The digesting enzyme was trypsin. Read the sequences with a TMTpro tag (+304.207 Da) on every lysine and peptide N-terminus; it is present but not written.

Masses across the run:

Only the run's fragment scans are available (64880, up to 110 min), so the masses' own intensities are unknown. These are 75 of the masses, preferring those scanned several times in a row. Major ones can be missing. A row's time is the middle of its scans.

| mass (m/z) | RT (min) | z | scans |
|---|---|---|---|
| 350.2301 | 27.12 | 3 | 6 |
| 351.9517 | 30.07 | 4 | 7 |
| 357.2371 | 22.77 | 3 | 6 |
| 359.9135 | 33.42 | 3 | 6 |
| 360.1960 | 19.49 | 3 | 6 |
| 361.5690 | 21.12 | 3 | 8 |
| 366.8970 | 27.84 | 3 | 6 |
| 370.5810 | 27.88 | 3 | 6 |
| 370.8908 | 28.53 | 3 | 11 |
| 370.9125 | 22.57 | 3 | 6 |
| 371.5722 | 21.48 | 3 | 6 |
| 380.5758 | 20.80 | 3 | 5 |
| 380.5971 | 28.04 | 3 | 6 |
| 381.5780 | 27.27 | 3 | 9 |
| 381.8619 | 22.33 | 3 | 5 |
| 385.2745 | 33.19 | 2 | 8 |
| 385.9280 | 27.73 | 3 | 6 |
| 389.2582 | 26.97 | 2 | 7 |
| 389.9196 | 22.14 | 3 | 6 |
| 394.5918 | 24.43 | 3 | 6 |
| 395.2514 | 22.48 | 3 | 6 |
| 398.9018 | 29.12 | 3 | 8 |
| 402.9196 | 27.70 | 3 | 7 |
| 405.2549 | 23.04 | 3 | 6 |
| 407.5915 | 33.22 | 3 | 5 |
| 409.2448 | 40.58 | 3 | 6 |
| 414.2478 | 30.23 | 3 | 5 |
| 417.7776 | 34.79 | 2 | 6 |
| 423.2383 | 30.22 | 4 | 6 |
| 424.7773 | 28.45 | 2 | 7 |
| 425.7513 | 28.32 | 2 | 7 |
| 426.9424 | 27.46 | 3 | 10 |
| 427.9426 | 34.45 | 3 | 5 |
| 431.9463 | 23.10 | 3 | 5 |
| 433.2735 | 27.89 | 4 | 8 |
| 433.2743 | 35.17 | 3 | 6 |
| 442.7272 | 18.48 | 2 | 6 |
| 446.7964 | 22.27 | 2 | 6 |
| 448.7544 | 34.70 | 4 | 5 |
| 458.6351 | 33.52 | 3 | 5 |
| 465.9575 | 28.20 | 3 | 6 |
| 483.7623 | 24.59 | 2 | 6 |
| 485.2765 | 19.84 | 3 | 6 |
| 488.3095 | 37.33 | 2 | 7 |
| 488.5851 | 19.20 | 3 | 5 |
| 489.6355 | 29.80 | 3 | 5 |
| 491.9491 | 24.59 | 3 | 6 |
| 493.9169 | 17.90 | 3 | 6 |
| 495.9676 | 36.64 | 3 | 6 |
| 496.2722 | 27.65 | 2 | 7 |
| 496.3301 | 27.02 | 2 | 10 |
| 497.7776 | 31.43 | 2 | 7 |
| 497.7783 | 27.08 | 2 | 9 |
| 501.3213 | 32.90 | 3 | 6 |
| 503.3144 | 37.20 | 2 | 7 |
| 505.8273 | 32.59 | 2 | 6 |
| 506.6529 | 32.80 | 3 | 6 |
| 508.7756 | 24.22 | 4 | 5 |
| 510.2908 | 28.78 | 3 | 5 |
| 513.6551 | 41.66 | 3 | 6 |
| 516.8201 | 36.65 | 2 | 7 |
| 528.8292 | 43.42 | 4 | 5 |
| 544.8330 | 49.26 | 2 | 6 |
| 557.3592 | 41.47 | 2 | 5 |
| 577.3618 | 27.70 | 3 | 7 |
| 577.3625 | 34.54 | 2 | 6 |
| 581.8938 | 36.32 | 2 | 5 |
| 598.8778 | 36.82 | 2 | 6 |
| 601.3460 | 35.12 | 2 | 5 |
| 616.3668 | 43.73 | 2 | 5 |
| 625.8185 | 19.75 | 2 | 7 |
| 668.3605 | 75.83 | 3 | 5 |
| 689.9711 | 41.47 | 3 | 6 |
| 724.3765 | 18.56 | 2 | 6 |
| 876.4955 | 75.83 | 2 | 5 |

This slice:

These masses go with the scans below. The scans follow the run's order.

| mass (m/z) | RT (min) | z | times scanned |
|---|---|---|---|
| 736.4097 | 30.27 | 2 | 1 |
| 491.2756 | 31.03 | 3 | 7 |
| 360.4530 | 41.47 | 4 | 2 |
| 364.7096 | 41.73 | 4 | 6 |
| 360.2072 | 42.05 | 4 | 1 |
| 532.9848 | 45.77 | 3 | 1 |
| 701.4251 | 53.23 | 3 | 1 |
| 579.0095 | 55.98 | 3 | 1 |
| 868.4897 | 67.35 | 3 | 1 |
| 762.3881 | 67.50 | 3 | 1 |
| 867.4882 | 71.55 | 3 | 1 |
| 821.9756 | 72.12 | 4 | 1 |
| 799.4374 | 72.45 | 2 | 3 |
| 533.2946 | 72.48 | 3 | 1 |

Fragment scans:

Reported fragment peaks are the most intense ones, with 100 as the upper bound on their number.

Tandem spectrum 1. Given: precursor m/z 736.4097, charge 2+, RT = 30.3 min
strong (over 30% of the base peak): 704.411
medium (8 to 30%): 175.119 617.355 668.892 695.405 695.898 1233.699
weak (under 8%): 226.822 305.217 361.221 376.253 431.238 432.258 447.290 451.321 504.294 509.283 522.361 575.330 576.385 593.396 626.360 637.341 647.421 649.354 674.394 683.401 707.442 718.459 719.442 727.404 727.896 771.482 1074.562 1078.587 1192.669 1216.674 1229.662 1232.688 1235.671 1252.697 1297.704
What it could be:
#1 M(+15.99)NIRPLHDR (90%)
Labelled peaks:
- y1, 175.119
- y5, 637.341
- b8^2, 649.354
- parent-CH4SO^2, 704.411
- parent-H2O^2, 727.404
- parent-NH3^2, 727.896
- b4-CH4SO, 771.482
- b8-CH4SO, 1233.699
- b8, 1297.704

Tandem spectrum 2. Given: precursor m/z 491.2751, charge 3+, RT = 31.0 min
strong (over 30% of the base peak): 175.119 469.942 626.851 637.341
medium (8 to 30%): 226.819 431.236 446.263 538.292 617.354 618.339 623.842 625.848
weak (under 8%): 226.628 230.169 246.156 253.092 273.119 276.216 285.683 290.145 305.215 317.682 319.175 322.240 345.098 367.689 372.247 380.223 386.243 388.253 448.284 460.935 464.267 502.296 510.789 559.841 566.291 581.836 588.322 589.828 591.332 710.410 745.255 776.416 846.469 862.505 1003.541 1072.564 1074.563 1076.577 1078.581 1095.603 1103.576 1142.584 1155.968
What it could be:
#1 M(+15.99)NIRPLHDR (99%)
Labelled peaks:
- y1, 175.119
- y2-NH3, 273.119
- y2, 290.145
- cleaved tag, 305.215
- y5^2, 319.175
- parent-CH4SO^3, 469.942
- b2-CH4SO, 502.296
- y8^2, 510.789
- a2, 538.292
- b2, 566.291
- y5, 637.341
- y6-NH3, 776.416
- y8-NH3, 1003.541

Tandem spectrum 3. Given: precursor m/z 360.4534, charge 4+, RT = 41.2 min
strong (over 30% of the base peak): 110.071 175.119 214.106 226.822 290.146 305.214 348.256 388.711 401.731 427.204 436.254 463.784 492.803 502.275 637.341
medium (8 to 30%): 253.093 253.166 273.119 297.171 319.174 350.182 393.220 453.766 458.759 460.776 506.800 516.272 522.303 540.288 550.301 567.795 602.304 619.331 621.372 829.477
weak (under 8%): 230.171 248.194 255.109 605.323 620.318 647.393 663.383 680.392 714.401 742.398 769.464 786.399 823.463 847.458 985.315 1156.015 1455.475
What it could be: not identified

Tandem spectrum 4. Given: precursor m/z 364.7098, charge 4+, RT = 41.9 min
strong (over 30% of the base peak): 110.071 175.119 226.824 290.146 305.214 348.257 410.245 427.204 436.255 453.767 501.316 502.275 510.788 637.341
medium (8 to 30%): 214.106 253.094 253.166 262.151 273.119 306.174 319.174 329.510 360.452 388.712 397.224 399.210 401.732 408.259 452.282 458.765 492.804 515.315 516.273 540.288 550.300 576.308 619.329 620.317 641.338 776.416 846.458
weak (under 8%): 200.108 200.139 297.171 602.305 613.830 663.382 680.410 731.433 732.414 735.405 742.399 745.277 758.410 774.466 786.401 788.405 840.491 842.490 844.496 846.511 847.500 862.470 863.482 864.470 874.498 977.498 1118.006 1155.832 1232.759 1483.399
Compared with scan 2, this peptide measures about 15.99 Da lighter. Recurring here: that scan's y1, y2, y5, y5^2 and y8^2. Shifted by that mass: that scan's b2 to 550.300.
What it could be:
#1 MNIRPLHDR (99%)
Labelled peaks:
- Imm-H, 110.071
- y1, 175.119
- y3^2, 214.106
- HD internal, 253.094
- y2-NH3, 273.119
- y2, 290.146
- cleaved tag, 305.214
- y5^2, 319.174
- parent-NH3^4, 360.452
- y6-NH3^2, 388.712
- y6^2, 397.224
- b4-NH3^2, 401.732
- a1, 408.259
- b4^2, 410.245
- y3, 427.204
- b1, 436.255
- y7^2, 453.767
- y8-NH3^2, 502.275
- y8^2, 510.788
- b6^2, 515.315
- y4, 540.288
- b2, 550.300
- y5-H2O, 619.329
- y5-NH3, 620.317
- y5, 637.341
- b3, 663.382
- y6-NH3, 776.416

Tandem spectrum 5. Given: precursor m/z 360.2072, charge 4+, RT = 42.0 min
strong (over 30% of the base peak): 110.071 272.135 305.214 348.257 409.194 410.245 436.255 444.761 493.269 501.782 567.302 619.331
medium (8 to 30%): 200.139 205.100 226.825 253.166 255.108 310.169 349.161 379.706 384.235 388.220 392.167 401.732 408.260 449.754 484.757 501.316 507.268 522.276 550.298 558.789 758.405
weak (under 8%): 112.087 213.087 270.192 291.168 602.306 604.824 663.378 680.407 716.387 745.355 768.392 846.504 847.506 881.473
Compared with scan 4, this peptide measures about 18.01 Da lighter. Recurring here: that scan's b1, b2, b3 and b4^2. Moved by the same mass, divided by the ion's charge: that scan's y2 to 272.135, y3 to 409.194, y3^2 to 205.100, y4 to 522.276, y5 to 619.331.
What it could be:
#1 MNIRPLHD(-18.01)R (85%)
#2 anything else (15%)
Labelled peaks:
- Imm-H, 110.071
- Imm-R-NH3, 112.087
- y3^2, 205.100
- y2-NH3, 255.108
- IR internal, 270.192
- y2, 272.135
- cleaved tag, 305.214
- y5^2, 310.169
- y6-NH3^2, 379.706
- NIR internal, 384.235
- y6^2, 388.220
- y3-NH3, 392.167
- b4-NH3^2, 401.732
- a1, 408.260
- y3, 409.194
- b4^2, 410.245
- b1, 436.255
- y7^2, 444.761
- y8-NH3^2, 493.269
- y8^2, 501.782
- y4, 522.276
- b2, 550.298
- y5-NH3, 602.306
- y5, 619.331
- b3, 663.378
- y6-NH3, 758.405

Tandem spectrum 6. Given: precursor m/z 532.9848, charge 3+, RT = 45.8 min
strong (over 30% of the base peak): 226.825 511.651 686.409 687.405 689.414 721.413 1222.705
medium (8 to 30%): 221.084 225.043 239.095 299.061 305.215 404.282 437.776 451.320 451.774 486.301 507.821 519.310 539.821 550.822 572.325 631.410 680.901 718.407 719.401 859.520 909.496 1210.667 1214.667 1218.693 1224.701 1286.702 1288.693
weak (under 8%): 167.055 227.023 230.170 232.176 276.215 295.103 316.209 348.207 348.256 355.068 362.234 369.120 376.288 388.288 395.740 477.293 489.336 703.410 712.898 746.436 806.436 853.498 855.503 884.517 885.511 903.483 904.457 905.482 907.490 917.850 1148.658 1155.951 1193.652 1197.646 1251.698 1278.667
What it could be:
#1 VDLNRPM(+15.99)K (90%)
Labelled peaks:
- cleaved tag, 305.215
- y3-CH4SO^2, 316.209
- y3^2, 348.207
- a1, 376.288
- b1, 404.282
- y1, 451.320
- b5^2, 451.774
- y6-CH4SO^2, 507.821
- parent-CH4SO^3, 511.651
- b2, 519.310
- y6^2, 539.821
- y3-CH4SO, 631.410
- b4, 746.436
- b5-NH3, 885.511
- y7, 1193.652

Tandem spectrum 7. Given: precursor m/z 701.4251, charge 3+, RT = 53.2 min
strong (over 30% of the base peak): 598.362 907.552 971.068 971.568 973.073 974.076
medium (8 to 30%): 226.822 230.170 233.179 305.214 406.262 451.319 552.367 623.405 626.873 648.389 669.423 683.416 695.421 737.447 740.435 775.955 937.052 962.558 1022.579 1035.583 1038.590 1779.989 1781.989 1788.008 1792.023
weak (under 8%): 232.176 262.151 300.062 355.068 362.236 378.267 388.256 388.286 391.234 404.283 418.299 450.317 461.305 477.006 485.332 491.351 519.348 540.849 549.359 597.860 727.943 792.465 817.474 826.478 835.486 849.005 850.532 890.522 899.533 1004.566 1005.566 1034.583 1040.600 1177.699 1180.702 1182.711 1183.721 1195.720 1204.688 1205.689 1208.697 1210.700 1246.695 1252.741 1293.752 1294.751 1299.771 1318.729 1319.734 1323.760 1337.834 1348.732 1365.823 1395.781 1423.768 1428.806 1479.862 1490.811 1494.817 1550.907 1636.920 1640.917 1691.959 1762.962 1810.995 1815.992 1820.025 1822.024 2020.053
What it could be:
#1 TLEKDGINATK (99%)
Labelled peaks:
- cleaved tag, 305.214
- a1, 378.267
- b1, 406.262
- y1, 451.319
- a2, 491.351
- b2, 519.348
- b4^2, 540.849
- y2, 552.367
- b5^2, 598.362
- y3, 623.405
- b6^2, 626.873
- b3, 648.389
- b7^2, 683.416
- parent-H2O^3, 695.421
- y8^2, 727.943
- y4, 737.447
- b8^2, 740.435
- b9^2, 775.955
- y9^2, 792.465
- b10-H2O^2, 817.474
- b10^2, 826.478
- y10^2, 849.005
- y5, 850.532
- y6-NH3, 890.522
- y6, 907.552
- y7-H2O, 1004.566
- y7, 1022.579
- b5-H2O, 1177.699
- b5, 1195.720
- b6, 1252.741
- a7, 1337.834
- b7, 1365.823
- b8, 1479.862
- b9, 1550.907

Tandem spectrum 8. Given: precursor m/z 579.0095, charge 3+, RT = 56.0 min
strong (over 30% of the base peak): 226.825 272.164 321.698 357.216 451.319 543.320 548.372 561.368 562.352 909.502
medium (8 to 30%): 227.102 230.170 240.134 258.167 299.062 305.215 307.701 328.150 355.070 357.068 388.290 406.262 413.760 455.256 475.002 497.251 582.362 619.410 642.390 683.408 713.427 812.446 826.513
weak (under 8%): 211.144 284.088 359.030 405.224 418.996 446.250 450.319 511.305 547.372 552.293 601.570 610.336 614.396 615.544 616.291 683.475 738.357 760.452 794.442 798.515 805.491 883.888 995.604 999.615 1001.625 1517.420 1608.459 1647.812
What it could be:
#1 THVALPETMK (99%)
Labelled peaks:
- LP internal, 211.144
- PE internal, 227.102
- b2^2, 272.164
- cleaved tag, 305.215
- b3^2, 321.698
- PET internal, 328.150
- b4^2, 357.216
- b1, 406.262
- b5^2, 413.760
- y5-H2O^2, 446.250
- y1, 451.319
- y5^2, 455.256
- b2, 543.320
- y2, 582.362
- a3, 614.396
- b3, 642.390
- y3, 683.408
- b4, 713.427
- y4-H2O, 794.442
- a5, 798.515
- y4, 812.446
- b5, 826.513
- y5, 909.502

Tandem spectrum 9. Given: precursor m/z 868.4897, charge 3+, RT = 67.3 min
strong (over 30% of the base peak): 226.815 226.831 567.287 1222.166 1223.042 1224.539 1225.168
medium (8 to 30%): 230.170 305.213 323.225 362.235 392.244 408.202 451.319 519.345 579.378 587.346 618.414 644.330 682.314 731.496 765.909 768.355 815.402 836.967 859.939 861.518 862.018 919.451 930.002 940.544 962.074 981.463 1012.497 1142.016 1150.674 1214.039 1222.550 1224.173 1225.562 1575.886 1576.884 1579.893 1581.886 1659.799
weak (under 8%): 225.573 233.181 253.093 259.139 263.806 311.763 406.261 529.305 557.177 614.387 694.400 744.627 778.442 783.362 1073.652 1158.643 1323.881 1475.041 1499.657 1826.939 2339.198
What it could be:
#1 TIVIINDKTDVTN(+0.98)GYATR (90%)
Labelled peaks:
- y2-NH3, 259.139
- cleaved tag, 305.213
- b1, 406.261
- b2, 519.345
- y5, 567.287
- b3, 618.414
- y6, 682.314
- b4, 731.496
- y11^2, 765.909
- y7, 783.362
- b10^2, 861.518
- b10^2 isotope, 862.018
- b7, 1073.652

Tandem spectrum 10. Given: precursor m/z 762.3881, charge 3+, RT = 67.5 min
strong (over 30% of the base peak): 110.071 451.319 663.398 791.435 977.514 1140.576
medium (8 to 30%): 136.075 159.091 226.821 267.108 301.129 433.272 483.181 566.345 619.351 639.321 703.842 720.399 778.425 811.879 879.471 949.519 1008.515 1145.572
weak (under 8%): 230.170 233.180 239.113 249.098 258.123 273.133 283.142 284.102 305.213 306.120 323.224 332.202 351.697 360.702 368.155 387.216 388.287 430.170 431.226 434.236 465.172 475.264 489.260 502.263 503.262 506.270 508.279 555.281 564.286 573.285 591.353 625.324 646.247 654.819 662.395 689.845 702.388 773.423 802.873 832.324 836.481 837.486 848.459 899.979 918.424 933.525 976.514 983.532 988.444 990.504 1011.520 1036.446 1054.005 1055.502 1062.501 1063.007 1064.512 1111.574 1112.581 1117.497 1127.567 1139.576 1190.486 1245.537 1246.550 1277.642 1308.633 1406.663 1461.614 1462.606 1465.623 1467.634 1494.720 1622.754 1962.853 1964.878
What it could be:
#1 QWTAWYHETDPDK (99%)
Labelled peaks:
- Imm-H, 110.071
- Imm-Y, 136.075
- Imm-W, 159.091
- HE-CO internal, 239.113
- HE-H2O internal, 249.098
- AW internal, 258.123
- HE internal, 267.108
- YH-CO internal, 273.133
- YH internal, 301.129
- cleaved tag, 305.213
- y3^2, 332.202
- HET internal, 368.155
- YHE internal, 430.170
- b1, 433.272
- y1, 451.319
- HETD internal, 483.181
- y7-H2O^2, 564.286
- y2, 566.345
- y7^2, 573.285
- a2, 591.353
- b2, 619.351
- b7^2, 639.321
- y8^2, 654.819
- y3, 663.398
- b3-H2O, 702.388
- b8^2, 703.842
- b3, 720.399
- b4-H2O, 773.423
- y4, 778.425
- b4, 791.435
- b10-H2O^2, 802.873
- b10^2, 811.879
- y5, 879.471
- y12-NH3^2, 918.424
- a5, 949.519
- b5, 977.514
- y6-H2O, 990.504
- y6, 1008.515
- a6, 1112.581
- y7-H2O, 1127.567
- b6, 1140.576
- y7, 1145.572
- b7, 1277.642
- y8, 1308.633
- y9, 1494.720
- b10, 1622.754

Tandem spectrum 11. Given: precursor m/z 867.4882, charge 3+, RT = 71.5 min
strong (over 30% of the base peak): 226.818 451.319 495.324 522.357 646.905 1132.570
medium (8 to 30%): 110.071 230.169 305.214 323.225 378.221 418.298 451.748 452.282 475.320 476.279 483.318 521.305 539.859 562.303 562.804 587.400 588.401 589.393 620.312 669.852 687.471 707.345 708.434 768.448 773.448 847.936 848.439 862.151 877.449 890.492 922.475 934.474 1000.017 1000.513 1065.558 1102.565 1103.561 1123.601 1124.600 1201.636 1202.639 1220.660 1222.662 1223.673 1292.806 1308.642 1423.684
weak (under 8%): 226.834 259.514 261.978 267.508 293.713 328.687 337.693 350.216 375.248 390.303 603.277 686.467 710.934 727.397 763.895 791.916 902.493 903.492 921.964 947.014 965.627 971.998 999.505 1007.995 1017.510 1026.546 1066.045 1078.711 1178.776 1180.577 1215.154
What it could be:
#1 LKDLVN(+0.98)QDGGENWAK (99%)
Labelled peaks:
- cleaved tag, 305.214
- a1, 390.303
- b1, 418.298
- y1, 451.319
- b3^2, 483.318
- y2, 522.357
- b4^2, 539.859
- b5^2, 589.393
- b6^2, 646.905
- y3, 708.434
- b7^2, 710.934
- b8^2, 768.448
- b12^2, 947.014
- b3, 965.627
- y7, 1065.558
- b4, 1078.711
- b6, 1292.806
- y9, 1308.642
- y10, 1423.684

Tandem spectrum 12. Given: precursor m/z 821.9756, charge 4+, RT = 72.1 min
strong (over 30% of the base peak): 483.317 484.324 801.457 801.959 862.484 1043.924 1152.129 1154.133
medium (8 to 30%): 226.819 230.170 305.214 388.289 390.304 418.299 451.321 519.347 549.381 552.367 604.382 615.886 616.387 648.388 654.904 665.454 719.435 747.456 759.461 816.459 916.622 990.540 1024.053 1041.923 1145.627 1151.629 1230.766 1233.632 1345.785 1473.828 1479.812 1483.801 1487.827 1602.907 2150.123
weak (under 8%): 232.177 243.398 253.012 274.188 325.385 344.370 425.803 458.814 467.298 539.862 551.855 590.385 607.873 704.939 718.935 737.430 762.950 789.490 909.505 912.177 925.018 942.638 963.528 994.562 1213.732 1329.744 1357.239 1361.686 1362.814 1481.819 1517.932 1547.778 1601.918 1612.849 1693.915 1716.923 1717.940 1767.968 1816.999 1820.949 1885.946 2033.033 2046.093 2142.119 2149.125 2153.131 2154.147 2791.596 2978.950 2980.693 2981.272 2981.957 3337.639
What it could be:
#1 LKDLETQSQ(+0.98)DGTFDKLTK (75%)
#2 LKDLETQ(+0.98)SQDGTFDKLTK (10%)
#3 anything else (15%)
Labelled peaks (first sequence):
- cleaved tag, 305.214
- a1, 390.304
- b1, 418.299
- b2^2, 425.803
- y1, 451.321
- b3^2, 483.317
- b4^2, 539.862
- y4^2, 549.381
- y2, 552.367
- b5^2, 604.382
- b6^2, 654.904
- y3, 665.454
- b7^2, 718.935
- b7^2 isotope, 719.435
- y8^2, 759.461
- y11^2, 925.018
- b12^2, 963.528
- y15-H2O^2, 1151.629
- y15-NH3^2, 1152.129
- y8, 1517.932
- b10, 1767.968

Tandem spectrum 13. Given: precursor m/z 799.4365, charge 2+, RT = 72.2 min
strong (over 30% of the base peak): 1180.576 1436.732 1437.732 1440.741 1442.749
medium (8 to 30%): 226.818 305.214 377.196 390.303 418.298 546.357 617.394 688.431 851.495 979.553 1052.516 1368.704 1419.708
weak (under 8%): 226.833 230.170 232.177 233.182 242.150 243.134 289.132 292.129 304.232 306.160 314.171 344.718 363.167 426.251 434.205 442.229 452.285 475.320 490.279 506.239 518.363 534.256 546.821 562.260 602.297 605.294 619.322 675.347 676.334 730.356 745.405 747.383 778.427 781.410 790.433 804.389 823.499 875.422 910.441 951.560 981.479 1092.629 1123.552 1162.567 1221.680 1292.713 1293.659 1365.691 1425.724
What it could be:
#1 IGAAAYQLEAMR (99%)
Labelled peaks:
- y2-NH3, 289.132
- cleaved tag, 305.214
- y2, 306.160
- LEA internal, 314.171
- AYQ internal, 363.167
- y3, 377.196
- a1, 390.303
- b1, 418.298
- AAYQ internal, 434.205
- QLEA internal, 442.229
- b2, 475.320
- y4, 506.239
- a3, 518.363
- YQLE internal, 534.256
- b3, 546.357
- y5-NH3, 602.297
- b4, 617.394
- y5, 619.322
- b5, 688.431
- y6-NH3, 730.356
- y6, 747.383
- parent-H2O^2, 790.433
- a6, 823.499
- b6, 851.495
- y7, 910.441
- a7, 951.560
- b7, 979.553
- y8, 981.479
- y9, 1052.516
- b8, 1092.629
- y10, 1123.552
- y11-H2O, 1162.567
- y11, 1180.576
- b9, 1221.680
- b10, 1292.713

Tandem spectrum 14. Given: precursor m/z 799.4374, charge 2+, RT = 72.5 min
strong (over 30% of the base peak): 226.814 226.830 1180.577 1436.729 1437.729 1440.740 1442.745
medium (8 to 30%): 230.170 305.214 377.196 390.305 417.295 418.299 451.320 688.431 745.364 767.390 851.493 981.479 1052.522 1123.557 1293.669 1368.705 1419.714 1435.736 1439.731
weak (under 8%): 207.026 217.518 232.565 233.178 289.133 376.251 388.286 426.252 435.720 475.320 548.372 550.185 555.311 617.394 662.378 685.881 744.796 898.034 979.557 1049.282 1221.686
The same precursor as scan 13 and at about the same time. Recurring here: scan 13's b6, b7, b9, y3, y8, y9, y10 and y11.
What it could be:
#1 IGAAAYQLEAMR (99%)
Labelled peaks:
- y2-NH3, 289.133
- cleaved tag, 305.214
- y3, 377.196
- a1, 390.305
- b1, 418.299
- b2, 475.320
- b4, 617.394
- b5, 688.431
- b6, 851.493
- b7, 979.557
- y8, 981.479
- y9, 1052.522
- y10, 1123.557
- y11, 1180.577
- b9, 1221.686

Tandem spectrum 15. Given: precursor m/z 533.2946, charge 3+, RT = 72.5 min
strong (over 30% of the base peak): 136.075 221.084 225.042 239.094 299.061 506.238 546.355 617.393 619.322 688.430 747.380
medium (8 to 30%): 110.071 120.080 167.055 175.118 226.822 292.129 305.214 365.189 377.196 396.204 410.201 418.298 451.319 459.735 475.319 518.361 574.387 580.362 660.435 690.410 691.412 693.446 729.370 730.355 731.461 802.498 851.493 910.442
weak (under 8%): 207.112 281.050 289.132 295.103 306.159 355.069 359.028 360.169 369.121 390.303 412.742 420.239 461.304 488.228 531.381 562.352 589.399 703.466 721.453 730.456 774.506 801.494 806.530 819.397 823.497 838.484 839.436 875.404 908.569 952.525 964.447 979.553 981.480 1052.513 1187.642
Same neutral mass as scan 14, in a different charge state and at about the same time. Shared peaks include scan 14's b2, b4, b5, b6, b7, y3, y8 and y9.
What it could be:
#1 IGAAAYQLEAMR (99%)
Labelled peaks:
- Imm-Y, 136.075
- y1, 175.118
- y2-NH3, 289.132
- YQ internal, 292.129
- cleaved tag, 305.214
- y2, 306.159
- y3-NH3, 360.169
- y6-H2O^2, 365.189
- y3, 377.196
- a1, 390.303
- b1, 418.298
- b2, 475.319
- y4-H2O, 488.228
- y4, 506.238
- a3, 518.361
- b3, 546.355
- a4, 589.399
- b4, 617.393
- y5, 619.322
- a5, 660.435
- b5, 688.430
- y6-H2O, 729.370
- y6-NH3, 730.355
- y6, 747.380
- a6, 823.497
- b6, 851.493
- y7, 910.442
- y8-NH3, 964.447
- b7, 979.553
- y8, 981.480
- y9, 1052.513

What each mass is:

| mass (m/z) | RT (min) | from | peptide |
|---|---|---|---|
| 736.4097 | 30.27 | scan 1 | M(+15.99)NIRPLHDR |
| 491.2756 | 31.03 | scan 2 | M(+15.99)NIRPLHDR |
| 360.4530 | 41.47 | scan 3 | not assigned |
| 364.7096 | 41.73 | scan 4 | MNIRPLHDR |
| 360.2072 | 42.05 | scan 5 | MNIRPLHD(-18.01)R |
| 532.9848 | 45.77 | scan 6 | VDLNRPM(+15.99)K |
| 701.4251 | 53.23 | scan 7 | TLEKDGINATK |
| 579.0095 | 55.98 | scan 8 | THVALPETMK |
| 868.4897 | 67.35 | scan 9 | TIVIINDKTDVTN(+0.98)GYATR |
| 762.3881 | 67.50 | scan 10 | QWTAWYHETDPDK |
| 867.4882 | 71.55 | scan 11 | LKDLVN(+0.98)QDGGENWAK |
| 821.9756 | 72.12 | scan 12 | LKDLETQSQ(+0.98)DGTFDKLTK (site uncertain) |
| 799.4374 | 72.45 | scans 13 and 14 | IGAAAYQLEAMR |
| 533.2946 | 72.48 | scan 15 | IGAAAYQLEAMR |